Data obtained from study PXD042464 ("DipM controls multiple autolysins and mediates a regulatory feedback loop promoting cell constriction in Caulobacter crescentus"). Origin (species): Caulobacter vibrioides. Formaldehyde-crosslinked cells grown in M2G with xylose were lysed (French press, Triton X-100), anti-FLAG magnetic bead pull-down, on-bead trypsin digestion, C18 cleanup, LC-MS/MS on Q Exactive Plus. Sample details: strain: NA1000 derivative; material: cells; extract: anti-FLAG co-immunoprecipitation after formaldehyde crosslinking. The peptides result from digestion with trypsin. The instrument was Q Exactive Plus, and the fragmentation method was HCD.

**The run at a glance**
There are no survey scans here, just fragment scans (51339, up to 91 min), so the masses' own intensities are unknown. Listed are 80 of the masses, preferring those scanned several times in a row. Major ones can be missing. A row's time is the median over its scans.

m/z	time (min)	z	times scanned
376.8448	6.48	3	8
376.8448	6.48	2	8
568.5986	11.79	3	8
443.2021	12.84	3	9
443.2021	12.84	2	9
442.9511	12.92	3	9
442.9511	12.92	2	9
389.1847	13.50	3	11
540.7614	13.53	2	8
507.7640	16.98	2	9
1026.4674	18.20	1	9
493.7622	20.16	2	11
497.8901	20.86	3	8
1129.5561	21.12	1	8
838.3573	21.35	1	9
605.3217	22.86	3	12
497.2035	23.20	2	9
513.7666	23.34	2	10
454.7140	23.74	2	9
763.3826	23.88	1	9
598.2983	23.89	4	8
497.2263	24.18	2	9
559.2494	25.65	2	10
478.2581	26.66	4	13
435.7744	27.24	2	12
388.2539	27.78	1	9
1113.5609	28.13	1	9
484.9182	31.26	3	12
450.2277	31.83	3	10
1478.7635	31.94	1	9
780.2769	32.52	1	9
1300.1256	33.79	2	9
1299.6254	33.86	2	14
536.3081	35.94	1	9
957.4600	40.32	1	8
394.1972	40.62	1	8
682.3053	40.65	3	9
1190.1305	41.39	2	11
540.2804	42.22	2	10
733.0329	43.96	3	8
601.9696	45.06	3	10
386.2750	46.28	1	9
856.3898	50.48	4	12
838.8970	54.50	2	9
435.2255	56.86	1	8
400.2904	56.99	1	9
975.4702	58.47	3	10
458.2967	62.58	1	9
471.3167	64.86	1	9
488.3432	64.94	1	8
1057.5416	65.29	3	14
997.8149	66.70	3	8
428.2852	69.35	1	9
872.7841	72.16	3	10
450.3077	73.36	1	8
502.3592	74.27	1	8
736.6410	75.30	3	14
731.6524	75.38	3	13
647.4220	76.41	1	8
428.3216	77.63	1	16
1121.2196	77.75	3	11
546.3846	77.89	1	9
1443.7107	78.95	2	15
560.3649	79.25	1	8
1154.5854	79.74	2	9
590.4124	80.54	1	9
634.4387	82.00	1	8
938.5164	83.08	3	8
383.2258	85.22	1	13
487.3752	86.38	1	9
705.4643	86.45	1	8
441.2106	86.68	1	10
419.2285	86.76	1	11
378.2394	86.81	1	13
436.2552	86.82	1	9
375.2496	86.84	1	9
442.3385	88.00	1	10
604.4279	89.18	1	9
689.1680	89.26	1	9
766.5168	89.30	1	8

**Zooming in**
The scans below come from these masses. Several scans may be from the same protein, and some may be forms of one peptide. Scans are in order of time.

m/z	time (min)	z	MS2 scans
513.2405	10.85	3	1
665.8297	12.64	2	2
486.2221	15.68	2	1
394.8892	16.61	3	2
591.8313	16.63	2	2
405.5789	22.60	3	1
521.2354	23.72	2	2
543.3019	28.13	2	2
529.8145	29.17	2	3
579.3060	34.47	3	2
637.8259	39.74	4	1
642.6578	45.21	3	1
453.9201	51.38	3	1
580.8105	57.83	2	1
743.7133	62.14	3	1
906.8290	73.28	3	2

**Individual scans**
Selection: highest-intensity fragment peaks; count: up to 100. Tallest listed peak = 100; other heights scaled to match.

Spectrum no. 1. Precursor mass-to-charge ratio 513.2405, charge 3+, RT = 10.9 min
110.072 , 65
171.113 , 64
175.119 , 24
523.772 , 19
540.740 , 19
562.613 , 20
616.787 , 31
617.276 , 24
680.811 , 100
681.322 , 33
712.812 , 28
Putative IDs:
#1 LGATDM(ox)NGTTNRDR (90%)
Protein: M16 family peptidase (CCNA_02661, A0A0H3CB39)
Matched peaks: [(680.81, "y13-64^2"), (171.11, "b2"), (712.81, "y13^2"), (175.12, "y1"), (540.74, "y9^2")]

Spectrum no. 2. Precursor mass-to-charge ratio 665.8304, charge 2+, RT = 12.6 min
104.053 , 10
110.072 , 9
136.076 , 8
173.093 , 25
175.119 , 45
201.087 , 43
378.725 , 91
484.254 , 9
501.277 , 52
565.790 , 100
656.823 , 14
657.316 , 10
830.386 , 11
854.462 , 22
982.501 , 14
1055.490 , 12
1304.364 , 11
Putative IDs:
#1 AEMQDRVPQTR (99%)
Protein: M16 family peptidase (CCNA_02661, A0A0H3CB39)
Matched peaks: [(565.79, "y9^2"), (378.73, "y6^2"), (501.28, "y4"), (175.12, "y1"), (201.09, "b2"), (173.09, "a2"), (656.82, "prec-18^2"), (982.50, "y8-17"), (1055.49, "b9"), (830.39, "b7"), (104.05, "M immonium"), (657.32, "prec-17^2"), (484.25, "y4-17")]

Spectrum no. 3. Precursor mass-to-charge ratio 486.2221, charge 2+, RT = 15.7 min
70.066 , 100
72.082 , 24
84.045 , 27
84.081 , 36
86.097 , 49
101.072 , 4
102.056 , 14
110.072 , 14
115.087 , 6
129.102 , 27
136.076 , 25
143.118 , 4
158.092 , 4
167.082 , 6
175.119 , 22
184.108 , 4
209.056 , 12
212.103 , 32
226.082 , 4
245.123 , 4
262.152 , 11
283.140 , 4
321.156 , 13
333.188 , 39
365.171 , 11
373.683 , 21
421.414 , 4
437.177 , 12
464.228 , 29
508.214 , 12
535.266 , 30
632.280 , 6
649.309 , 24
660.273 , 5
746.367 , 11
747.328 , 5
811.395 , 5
Putative IDs:
#1 (pyro)-QNPNAMASR (99%)
Protein: M16 family peptidase (CCNA_02661, A0A0H3CB39)
Matched peaks: [(70.07, "P immonium"), (333.19, "y3"), (212.10, "NP internal"), (535.27, "y5"), (464.23, "y4"), (84.05, "a1"), (649.31, "y6"), (175.12, "y1"), (373.68, "y7^2"), (508.21, "b5"), (209.06, "b2-17"), (437.18, "b4"), (746.37, "y7"), (365.17, "y7-17^2"), (262.15, "y2"), (632.28, "y6-17"), (101.07, "Q immonium"), (245.12, "y2-17"), (184.11, "NP-28 internal"), (226.08, "b2"), (158.09, "y1-17"), (283.14, "PNA internal")]

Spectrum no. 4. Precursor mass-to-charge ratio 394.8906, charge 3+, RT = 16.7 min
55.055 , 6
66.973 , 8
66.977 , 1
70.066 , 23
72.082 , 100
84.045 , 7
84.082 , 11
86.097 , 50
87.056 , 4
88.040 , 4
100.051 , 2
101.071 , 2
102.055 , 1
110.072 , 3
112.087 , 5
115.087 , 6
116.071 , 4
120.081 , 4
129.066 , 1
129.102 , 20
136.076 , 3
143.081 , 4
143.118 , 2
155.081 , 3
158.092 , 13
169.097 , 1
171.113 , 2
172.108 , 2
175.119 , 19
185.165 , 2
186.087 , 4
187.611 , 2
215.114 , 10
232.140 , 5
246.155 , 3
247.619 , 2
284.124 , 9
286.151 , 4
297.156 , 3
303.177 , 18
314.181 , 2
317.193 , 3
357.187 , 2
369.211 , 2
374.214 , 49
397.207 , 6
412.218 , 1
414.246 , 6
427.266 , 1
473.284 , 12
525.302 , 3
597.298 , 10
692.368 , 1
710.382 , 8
Putative IDs:
#1 NAKPADLVAAGR (99%)
Protein: M16 family peptidase (CCNA_02661, A0A0H3CB39)
Matched peaks: [(72.08, "V immonium"), (86.10, "L/I immonium"), (374.21, "y4"), (70.07, "P immonium"), (175.12, "y1"), (303.18, "y3"), (158.09, "a2"), (473.28, "y5"), (84.08, "K-17 immonium"), (597.30, "b6"), (215.11, "y2-17"), (284.12, "PAD internal"), (710.38, "b7"), (115.09, "AA-28 internal"), (397.21, "PADL internal"), (232.14, "y2"), (112.09, "R-17 immonium"), (286.15, "y3-17"), (143.08, "AA internal"), (87.06, "a1"), (88.04, "D immonium"), (186.09, "b2"), (297.16, "b3-17"), (143.12, "VA-28 internal"), (314.18, "b3"), (101.07, "AG-28 internal"), (187.61, "y4^2"), (171.11, "VA internal"), (357.19, "y4-17"), (412.22, "KPAD internal"), (129.07, "AG internal"), (692.37, "b7-18"), (169.10, "PA internal")]

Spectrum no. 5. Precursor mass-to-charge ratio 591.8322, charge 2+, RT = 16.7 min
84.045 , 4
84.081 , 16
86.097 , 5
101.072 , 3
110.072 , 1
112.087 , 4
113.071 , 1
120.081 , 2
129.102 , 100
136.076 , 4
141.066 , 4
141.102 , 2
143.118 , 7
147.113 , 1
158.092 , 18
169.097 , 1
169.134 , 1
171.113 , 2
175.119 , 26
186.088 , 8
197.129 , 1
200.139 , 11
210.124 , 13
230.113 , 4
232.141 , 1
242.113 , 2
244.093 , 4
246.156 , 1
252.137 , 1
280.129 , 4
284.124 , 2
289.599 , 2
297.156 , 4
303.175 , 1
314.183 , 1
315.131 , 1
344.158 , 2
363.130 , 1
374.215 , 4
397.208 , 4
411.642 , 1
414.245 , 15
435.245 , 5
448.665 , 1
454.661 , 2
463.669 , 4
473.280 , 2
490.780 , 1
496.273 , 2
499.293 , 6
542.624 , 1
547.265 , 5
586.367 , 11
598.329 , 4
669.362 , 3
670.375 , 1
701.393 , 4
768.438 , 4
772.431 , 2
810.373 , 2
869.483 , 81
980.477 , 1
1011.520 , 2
The same neutral mass as scan 4, at another charge and at about the same time. The peaks in common include scan 4's b2, b3, y1, y2, y3, y4 and y5.
Putative IDs:
#1 NAKPADLVAAGR (99%)
Protein: M16 family peptidase (CCNA_02661, A0A0H3CB39)
Matched peaks: [(869.48, "y9"), (175.12, "y1"), (158.09, "a2"), (84.08, "K-17 immonium"), (200.14, "AK internal"), (586.37, "y6"), (186.09, "b2"), (143.12, "VA-28 internal"), (499.29, "y10^2"), (86.10, "L/I immonium"), (435.25, "y9^2"), (297.16, "b3-17"), (701.39, "y7"), (397.21, "PADL internal"), (112.09, "R-17 immonium"), (374.22, "y4"), (284.12, "PAD internal"), (171.11, "VA internal"), (772.43, "y8"), (473.28, "y5"), (141.10, "PA-28 internal"), (496.27, "PADLV internal"), (303.18, "y3"), (169.10, "PA internal"), (490.78, "y10-17^2"), (232.14, "y2"), (314.18, "b3")]

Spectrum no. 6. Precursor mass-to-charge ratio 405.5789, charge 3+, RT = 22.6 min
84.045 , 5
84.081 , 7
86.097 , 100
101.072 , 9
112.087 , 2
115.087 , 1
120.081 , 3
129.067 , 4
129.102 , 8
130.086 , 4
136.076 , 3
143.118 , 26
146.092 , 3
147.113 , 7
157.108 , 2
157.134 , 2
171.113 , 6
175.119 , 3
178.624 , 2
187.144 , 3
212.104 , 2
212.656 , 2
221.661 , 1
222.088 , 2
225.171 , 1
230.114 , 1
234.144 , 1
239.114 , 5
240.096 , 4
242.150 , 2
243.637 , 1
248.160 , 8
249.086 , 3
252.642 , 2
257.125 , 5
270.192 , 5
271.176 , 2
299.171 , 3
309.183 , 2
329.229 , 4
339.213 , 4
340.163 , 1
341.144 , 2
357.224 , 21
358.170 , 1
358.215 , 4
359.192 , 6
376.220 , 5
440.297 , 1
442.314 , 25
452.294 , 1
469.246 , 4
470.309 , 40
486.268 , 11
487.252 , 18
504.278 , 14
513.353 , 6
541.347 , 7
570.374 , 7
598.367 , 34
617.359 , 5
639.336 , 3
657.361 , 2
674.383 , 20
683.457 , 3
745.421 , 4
Putative IDs:
#1 RLSIAGIQQTK (99%)
Protein: M16 family peptidase (CCNA_02661, A0A0H3CB39)
Matched peaks: [(86.10, "L/I immonium"), (470.31, "b4"), (598.37, "b6"), (143.12, "GI-28 internal"), (442.31, "a4"), (357.22, "b3"), (674.38, "y6"), (487.25, "y4-17"), (504.28, "y4"), (486.27, "y4-18"), (101.07, "Q immonium"), (248.16, "y2"), (129.10, "y1-18"), (147.11, "y1"), (541.35, "b5"), (570.37, "a6"), (84.08, "K-17 immonium"), (513.35, "a5"), (171.11, "GI internal"), (359.19, "y3-17"), (257.13, "QQ internal"), (376.22, "y3"), (84.05, "Q-17 immonium"), (617.36, "y5"), (270.19, "b2"), (745.42, "y7"), (130.09, "y1-17"), (339.21, "b3-18"), (129.07, "AG internal"), (329.23, "a3"), (299.17, "GIQ internal"), (271.18, "b5^2"), (252.64, "y4^2"), (242.15, "IQ internal"), (309.18, "y5^2"), (112.09, "R-17 immonium"), (657.36, "y6-17"), (212.10, "QT-18 internal"), (340.16, "QQT-18 internal"), (243.64, "y4-18^2"), (230.11, "QT internal"), (452.29, "b4-18"), (358.17, "QQT internal")]

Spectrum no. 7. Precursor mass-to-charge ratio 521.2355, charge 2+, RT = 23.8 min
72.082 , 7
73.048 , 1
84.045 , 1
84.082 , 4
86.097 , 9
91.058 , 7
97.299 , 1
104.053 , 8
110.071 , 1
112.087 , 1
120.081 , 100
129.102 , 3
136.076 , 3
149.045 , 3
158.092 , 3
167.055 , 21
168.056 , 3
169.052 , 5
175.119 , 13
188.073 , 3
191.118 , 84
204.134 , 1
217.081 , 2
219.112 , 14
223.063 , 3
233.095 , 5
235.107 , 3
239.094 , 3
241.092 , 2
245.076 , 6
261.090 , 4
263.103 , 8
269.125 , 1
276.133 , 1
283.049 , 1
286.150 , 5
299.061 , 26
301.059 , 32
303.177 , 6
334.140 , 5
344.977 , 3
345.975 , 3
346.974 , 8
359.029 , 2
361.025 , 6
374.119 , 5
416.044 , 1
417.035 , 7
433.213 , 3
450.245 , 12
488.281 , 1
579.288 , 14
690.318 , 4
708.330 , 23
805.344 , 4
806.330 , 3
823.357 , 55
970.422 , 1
Putative IDs:
#1 AFDEEFQR (99%)
Protein: M16 family peptidase (CCNA_02661, A0A0H3CB39)
Matched peaks: [(120.08, "F immonium"), (191.12, "a2"), (823.36, "y6"), (708.33, "y5"), (219.11, "b2"), (579.29, "y4"), (175.12, "y1"), (450.25, "y3"), (263.10, "FD internal"), (245.08, "DE internal"), (303.18, "y2"), (334.14, "b3"), (286.15, "y2-17"), (374.12, "DEE internal"), (690.32, "y5-18"), (805.34, "y6-18"), (806.33, "y6-17"), (235.11, "FD-28 internal"), (158.09, "y1-17"), (217.08, "DE-28 internal"), (970.42, "y7"), (84.05, "E-18 immonium"), (276.13, "FQ internal"), (112.09, "R-17 immonium")]

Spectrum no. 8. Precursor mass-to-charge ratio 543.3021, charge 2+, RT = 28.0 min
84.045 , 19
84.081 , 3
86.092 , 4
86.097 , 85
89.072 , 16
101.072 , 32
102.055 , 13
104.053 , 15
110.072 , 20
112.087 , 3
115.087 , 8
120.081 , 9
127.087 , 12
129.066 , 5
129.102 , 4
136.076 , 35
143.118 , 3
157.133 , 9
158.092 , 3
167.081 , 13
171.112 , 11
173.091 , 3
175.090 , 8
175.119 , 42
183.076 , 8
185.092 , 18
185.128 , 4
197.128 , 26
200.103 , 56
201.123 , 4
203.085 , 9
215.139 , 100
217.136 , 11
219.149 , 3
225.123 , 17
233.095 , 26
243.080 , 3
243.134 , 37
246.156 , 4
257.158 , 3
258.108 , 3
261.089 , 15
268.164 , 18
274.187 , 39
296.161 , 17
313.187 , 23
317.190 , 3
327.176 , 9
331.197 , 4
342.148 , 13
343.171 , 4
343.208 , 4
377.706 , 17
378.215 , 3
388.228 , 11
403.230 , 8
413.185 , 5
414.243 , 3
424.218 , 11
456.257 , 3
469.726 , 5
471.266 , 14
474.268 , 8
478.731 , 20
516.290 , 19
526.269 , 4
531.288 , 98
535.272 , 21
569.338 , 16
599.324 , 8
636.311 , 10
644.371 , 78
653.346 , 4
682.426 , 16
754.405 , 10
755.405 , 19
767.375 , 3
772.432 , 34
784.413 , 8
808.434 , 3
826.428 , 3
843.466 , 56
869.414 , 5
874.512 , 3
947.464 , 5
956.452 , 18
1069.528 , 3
Putative IDs:
#1 ELAQLGAEVR (99%)
Protein: M16 family peptidase (CCNA_02661, A0A0H3CB39)
Matched peaks: [(215.14, "a2"), (531.29, "y5"), (86.10, "L/I immonium"), (644.37, "y6"), (200.10, "AQ internal"), (843.47, "y8"), (175.12, "y1"), (274.19, "y2"), (243.13, "b2"), (772.43, "y7"), (101.07, "Q immonium"), (313.19, "LAQ internal"), (84.05, "E-18 immonium"), (755.41, "y7-17"), (225.12, "b2-18"), (296.16, "b3-18"), (102.06, "a1"), (171.11, "LG internal"), (424.22, "b4-18"), (157.13, "LA-28 internal"), (403.23, "y3"), (474.27, "y4"), (129.07, "GA internal"), (185.13, "LA internal"), (158.09, "y1-17"), (456.26, "y4-18"), (258.11, "GAE internal"), (112.09, "R-17 immonium"), (143.12, "LG-28 internal"), (257.16, "y2-17")]
Another precursor seems to contribute: EMVAMLSDTHQAAAR (3+), giving y2 246.16, b2 261.09, y3 317.19, y4 388.23, y5 516.29, y6 653.35, y9 956.45

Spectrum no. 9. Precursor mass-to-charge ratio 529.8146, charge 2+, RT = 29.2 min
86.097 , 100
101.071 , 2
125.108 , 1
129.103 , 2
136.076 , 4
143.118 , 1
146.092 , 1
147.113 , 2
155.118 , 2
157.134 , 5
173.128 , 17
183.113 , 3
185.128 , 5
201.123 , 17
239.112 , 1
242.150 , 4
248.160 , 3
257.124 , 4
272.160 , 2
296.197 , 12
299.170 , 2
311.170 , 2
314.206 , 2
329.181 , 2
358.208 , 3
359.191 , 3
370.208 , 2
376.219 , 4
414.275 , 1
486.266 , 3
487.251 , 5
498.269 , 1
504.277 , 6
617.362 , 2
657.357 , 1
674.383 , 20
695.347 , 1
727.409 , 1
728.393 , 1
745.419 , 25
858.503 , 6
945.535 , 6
Compared with scan 6, this peptide measures about 156.10 Da lighter. The peaks in common include that scan's y1, y2, y3, y4, y5, y6 and y7. Shifted by that mass: that scan's b3 to 201.12 (b2 here), b4 to 314.21 (b3 here).
Putative IDs:
#1 LSIAGIQQTK (99%)
Protein: M16 family peptidase (CCNA_02661, A0A0H3CB39)
Matched peaks: [(86.10, "L/I immonium"), (745.42, "y7"), (674.38, "y6"), (201.12, "b2"), (173.13, "a2"), (296.20, "b3-18"), (858.50, "y8"), (945.54, "y9"), (504.28, "y4"), (157.13, "IA-28 internal"), (185.13, "IA internal"), (487.25, "y4-17"), (376.22, "y3"), (242.15, "IQ internal"), (257.12, "QQ internal"), (359.19, "y3-17"), (358.21, "y3-18"), (183.11, "b2-18"), (486.27, "y4-18"), (248.16, "y2"), (147.11, "y1"), (617.36, "y5"), (101.07, "Q immonium"), (272.16, "SIA internal"), (314.21, "b3"), (370.21, "IQQ internal"), (299.17, "GIQ internal"), (329.18, "y6-17^2"), (129.10, "y1-18"), (727.41, "y7-18"), (657.36, "y6-17"), (728.39, "y7-17")]

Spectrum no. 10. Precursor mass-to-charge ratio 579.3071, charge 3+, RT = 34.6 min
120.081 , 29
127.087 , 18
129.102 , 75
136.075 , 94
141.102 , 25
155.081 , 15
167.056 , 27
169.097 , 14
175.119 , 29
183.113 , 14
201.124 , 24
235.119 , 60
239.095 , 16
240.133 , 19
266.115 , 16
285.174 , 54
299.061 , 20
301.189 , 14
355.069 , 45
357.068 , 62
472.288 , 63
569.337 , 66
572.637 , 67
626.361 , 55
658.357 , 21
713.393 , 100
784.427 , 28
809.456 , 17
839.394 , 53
Putative IDs:
#1 VEKYFGDIASGPPVTR (90%)
Protein: M16 family peptidase (CCNA_02661, A0A0H3CB39)
Matched peaks: [(713.39, "y7"), (136.08, "Y immonium"), (569.34, "y5"), (472.29, "y4"), (626.36, "y6"), (285.17, "y5^2"), (839.39, "b7"), (120.08, "F immonium"), (175.12, "y1"), (784.43, "y8"), (201.12, "a2"), (127.09, "GP-28 internal"), (155.08, "GP internal")]

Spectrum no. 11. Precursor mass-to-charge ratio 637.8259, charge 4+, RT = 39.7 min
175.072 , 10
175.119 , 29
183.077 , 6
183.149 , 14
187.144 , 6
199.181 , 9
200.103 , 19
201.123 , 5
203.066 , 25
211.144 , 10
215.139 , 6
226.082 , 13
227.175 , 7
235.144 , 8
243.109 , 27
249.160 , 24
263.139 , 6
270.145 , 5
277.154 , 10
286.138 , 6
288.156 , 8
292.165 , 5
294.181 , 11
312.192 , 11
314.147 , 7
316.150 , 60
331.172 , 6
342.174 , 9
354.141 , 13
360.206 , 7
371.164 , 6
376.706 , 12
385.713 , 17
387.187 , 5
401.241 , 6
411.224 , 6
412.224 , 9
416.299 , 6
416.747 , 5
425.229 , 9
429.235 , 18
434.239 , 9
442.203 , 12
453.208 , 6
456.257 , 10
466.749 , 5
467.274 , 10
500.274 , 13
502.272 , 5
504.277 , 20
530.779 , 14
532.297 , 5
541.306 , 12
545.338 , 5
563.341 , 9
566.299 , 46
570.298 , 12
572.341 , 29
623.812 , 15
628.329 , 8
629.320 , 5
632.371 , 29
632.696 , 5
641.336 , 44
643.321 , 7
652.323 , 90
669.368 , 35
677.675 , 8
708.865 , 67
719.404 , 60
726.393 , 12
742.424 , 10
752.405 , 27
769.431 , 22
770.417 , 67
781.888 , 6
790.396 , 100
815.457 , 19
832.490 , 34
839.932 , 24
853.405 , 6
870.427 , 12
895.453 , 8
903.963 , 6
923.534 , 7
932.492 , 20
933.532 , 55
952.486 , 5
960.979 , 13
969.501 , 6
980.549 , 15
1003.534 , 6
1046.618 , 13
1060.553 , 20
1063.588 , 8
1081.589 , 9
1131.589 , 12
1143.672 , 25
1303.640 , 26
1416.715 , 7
Putative IDs:
#1 SDLLAQNQVYLGDAGAYKHSLER (99%)
Protein: M16 family peptidase (CCNA_02661, A0A0H3CB39)
Matched peaks: [(790.40, "y14^2"), (652.32, "y12^2"), (708.87, "y13^2"), (316.15, "b3"), (566.30, "y10^2"), (641.34, "y5"), (175.12, "y1"), (243.11, "QN internal"), (752.41, "y6-17"), (1303.64, "y12"), (203.07, "b2"), (839.93, "y15^2"), (249.16, "YL-28 internal"), (769.43, "y6"), (1060.55, "y9"), (504.28, "y4"), (932.49, "y7"), (200.10, "AQ internal"), (429.24, "b4"), (623.81, "y11^2"), (530.78, "y9^2"), (960.98, "y17^2"), (500.27, "b5"), (870.43, "b8"), (376.71, "y6-17^2"), (1131.59, "y10"), (442.20, "AQNQ internal"), (175.07, "a2"), (277.15, "YL internal"), (199.18, "LL-28 internal"), (895.45, "y16-17^2"), (628.33, "b6"), (235.14, "VY-28 internal"), (288.16, "a3"), (643.32, "y12-18^2"), (227.18, "LL internal"), (1416.72, "y13"), (314.15, "AQN internal"), (1003.53, "y8"), (371.16, "QNQ internal"), (969.50, "b9"), (853.41, "b8-17"), (263.14, "VY internal"), (401.24, "a4"), (286.14, "LGD internal"), (781.89, "y14-17^2"), (411.22, "b4-18"), (903.96, "y16^2"), (292.17, "YK internal"), (466.75, "y7^2"), (201.12, "SL internal"), (502.27, "y8^2")]

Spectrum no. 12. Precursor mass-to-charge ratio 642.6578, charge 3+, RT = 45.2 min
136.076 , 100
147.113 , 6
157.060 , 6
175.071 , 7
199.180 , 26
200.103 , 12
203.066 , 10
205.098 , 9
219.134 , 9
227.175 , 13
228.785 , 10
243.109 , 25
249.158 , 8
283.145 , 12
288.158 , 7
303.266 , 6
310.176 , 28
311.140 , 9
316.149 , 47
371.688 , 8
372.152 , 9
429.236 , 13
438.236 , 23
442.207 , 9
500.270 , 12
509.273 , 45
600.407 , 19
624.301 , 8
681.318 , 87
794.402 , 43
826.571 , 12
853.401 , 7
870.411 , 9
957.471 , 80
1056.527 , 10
Against scan 11, this peptide measures about 622.32 Da lighter. The peaks in common include that scan's b2, b3, b4 and b5. Shifted by that mass: scan 11's y6 to 147.11 (y1 here), y7 to 310.18 (y2 here), y9 to 438.24 (y4 here), y10 to 509.27 (y5 here), y12 to 681.32 (y7 here).
Putative IDs:
#1 SDLLAQNQVYLGDAGAYK (99%)
Protein: M16 family peptidase (CCNA_02661, A0A0H3CB39)
Matched peaks: [(136.08, "Y immonium"), (681.32, "y7"), (957.47, "y9"), (316.15, "b3"), (509.27, "y5"), (794.40, "y8"), (310.18, "y2"), (199.18, "LL-28 internal"), (243.11, "QN internal"), (438.24, "y4"), (227.18, "LL internal"), (429.24, "b4"), (500.27, "b5"), (200.10, "AQ internal"), (1056.53, "y10"), (203.07, "b2"), (442.21, "AQNQ internal"), (624.30, "y6"), (853.40, "b8-17"), (175.07, "a2"), (288.16, "a3"), (147.11, "y1")]

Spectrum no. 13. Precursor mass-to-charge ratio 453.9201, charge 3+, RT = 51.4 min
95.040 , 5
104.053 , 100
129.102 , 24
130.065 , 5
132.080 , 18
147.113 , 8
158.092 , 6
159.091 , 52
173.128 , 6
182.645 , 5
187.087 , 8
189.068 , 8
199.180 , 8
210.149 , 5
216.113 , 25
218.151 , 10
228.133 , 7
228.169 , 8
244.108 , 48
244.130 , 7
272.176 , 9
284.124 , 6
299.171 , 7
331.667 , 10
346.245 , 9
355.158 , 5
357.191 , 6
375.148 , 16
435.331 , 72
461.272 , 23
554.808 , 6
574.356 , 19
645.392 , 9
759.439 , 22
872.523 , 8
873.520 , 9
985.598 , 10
Putative IDs:
#1 MGWLLNAIDKAK (99%)
Protein: M16 family peptidase (CCNA_02661, A0A0H3CB39)
Matched peaks: [(104.05, "M immonium"), (159.09, "W immonium"), (244.11, "GW internal"), (216.11, "GW-28 internal"), (129.10, "y1-18"), (461.27, "y4"), (759.44, "y7"), (574.36, "y5"), (375.15, "b3"), (985.60, "y9"), (218.15, "y2"), (645.39, "y6"), (346.25, "y3"), (147.11, "y1"), (189.07, "b2"), (872.52, "y8"), (228.13, "LN internal"), (244.13, "DK internal"), (299.17, "LNA internal"), (357.19, "GWL internal")]

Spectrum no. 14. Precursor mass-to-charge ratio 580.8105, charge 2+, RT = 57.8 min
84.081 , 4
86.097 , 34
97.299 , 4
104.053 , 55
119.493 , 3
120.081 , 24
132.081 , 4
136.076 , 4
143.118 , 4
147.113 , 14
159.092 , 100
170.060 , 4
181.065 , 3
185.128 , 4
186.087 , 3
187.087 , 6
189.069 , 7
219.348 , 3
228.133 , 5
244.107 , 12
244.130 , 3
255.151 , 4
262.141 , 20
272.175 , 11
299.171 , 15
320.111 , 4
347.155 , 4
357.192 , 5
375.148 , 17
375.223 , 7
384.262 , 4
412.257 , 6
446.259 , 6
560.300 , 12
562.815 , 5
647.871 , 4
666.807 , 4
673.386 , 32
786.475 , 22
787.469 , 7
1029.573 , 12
Against scan 13, the neutral mass is about 199.13 Da lighter. Recurring here: scan 13's b2, b3 and y1. Shifted by that mass: scan 13's y4 to 262.14 (y2 here), y5 to 375.22 (y3 here), y6 to 446.26 (y4 here), y7 to 560.30 (y5 here), y8 to 673.39 (y6 here).
Putative IDs:
#1 MGWLLNAIDK (99%)
Protein: M16 family peptidase (CCNA_02661, A0A0H3CB39)
Matched peaks: [(159.09, "W immonium"), (104.05, "M immonium"), (86.10, "L/I immonium"), (673.39, "y6"), (786.48, "y7"), (262.14, "y2"), (375.15, "b3"), (299.17, "LNA internal"), (147.11, "y1"), (560.30, "y5"), (1029.57, "y9"), (244.11, "GW internal"), (375.22, "y3"), (189.07, "b2"), (446.26, "y4"), (412.26, "LLNA internal"), (357.19, "GWL internal"), (228.13, "LN internal"), (185.13, "AI internal"), (84.08, "K-17 immonium"), (347.16, "a3"), (244.13, "y2-18"), (186.09, "NA internal")]

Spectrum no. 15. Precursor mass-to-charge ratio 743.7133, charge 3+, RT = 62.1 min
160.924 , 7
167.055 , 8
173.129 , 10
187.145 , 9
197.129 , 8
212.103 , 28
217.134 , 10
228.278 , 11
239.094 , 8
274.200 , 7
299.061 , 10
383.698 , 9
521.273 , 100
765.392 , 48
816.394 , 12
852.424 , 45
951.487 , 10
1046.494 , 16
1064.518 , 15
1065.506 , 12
Putative IDs:
#1 KWLTDGDFTLTVSPFPNYK (90%)
Protein: M16 family peptidase (CCNA_02661, A0A0H3CB39)
Matched peaks: [(521.27, "y4"), (765.39, "y6"), (852.42, "y7"), (212.10, "PN internal"), (1046.49, "b9-18"), (1064.52, "b9"), (816.39, "b7"), (951.49, "y8")]

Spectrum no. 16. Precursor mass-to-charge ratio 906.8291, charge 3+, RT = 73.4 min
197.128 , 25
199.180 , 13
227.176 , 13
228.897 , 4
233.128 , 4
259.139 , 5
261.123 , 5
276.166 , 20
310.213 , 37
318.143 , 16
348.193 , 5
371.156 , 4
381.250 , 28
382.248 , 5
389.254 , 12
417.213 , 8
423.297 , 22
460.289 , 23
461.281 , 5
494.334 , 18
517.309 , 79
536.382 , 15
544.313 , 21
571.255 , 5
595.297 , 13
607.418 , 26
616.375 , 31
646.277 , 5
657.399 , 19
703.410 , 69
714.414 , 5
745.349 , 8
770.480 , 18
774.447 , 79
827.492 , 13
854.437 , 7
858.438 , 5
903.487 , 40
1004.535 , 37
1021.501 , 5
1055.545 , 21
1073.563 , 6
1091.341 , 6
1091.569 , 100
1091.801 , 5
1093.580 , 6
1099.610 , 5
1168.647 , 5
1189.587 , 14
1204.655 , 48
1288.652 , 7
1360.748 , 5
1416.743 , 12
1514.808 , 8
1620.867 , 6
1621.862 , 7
Putative IDs:
#1 ILPVLAYGPSSPYGVLSTEASVGAITR (99%)
Protein: M16 family peptidase (CCNA_02661, A0A0H3CB39)
Matched peaks: [(1091.57, "y11"), (517.31, "y5"), (774.45, "y8"), (703.41, "y7"), (1204.66, "y12"), (903.49, "y9"), (1004.54, "y10"), (310.21, "LPV internal"), (616.38, "y6"), (381.25, "PVLA internal"), (607.42, "b6"), (197.13, "PV internal"), (460.29, "y4"), (423.30, "b4"), (544.31, "PVLAY internal"), (276.17, "y2"), (770.48, "b7"), (318.14, "YGP internal"), (536.38, "b5"), (199.18, "a2"), (227.18, "b2"), (827.49, "b8"), (389.25, "y3"), (417.21, "PYGV internal"), (1514.81, "b15"), (1621.86, "y16 iso1"), (854.44, "y17^2"), (1073.56, "y11-18"), (1620.87, "y16"), (259.14, "y2-17"), (1360.75, "y14"), (261.12, "PY internal"), (348.19, "LAY internal"), (233.13, "PY-28 internal")]

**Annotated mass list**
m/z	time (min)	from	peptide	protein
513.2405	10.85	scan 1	LGATDM(ox)NGTTNRDR	M16 family peptidase (A0A0H3CB39)
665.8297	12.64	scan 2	AEMQDRVPQTR	M16 family peptidase (A0A0H3CB39)
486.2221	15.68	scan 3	(pyro)-QNPNAMASR	M16 family peptidase (A0A0H3CB39)
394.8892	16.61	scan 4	NAKPADLVAAGR	M16 family peptidase (A0A0H3CB39)
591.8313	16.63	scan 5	NAKPADLVAAGR	M16 family peptidase (A0A0H3CB39)
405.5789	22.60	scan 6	RLSIAGIQQTK	M16 family peptidase (A0A0H3CB39)
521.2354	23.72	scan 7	AFDEEFQR	M16 family peptidase (A0A0H3CB39)
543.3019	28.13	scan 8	ELAQLGAEVR	M16 family peptidase (A0A0H3CB39)
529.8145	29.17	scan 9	LSIAGIQQTK	M16 family peptidase (A0A0H3CB39)
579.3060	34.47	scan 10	VEKYFGDIASGPPVTR	M16 family peptidase (A0A0H3CB39)
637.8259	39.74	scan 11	SDLLAQNQVYLGDAGAYKHSLER	M16 family peptidase (A0A0H3CB39)
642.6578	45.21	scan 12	SDLLAQNQVYLGDAGAYK	M16 family peptidase (A0A0H3CB39)
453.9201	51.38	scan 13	MGWLLNAIDKAK	M16 family peptidase (A0A0H3CB39)
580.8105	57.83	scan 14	MGWLLNAIDK	M16 family peptidase (A0A0H3CB39)
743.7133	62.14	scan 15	KWLTDGDFTLTVSPFPNYK	M16 family peptidase (A0A0H3CB39)
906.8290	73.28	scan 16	ILPVLAYGPSSPYGVLSTEASVGAITR	M16 family peptidase (A0A0H3CB39)

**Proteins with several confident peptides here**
- Scans 1, 2, 3, 4, 5, 6, 7, 8, 9, 10, 11, 12, 13, 14, 15 and 16: 15 peptides of M16 family peptidase (CCNA_02661, A0A0H3CB39). These scans cover residues 129-142, 165-176, 263-278, 292-302, 380-387, 423-445, 448-478, 568-577 and 622-668 of its 935 residues.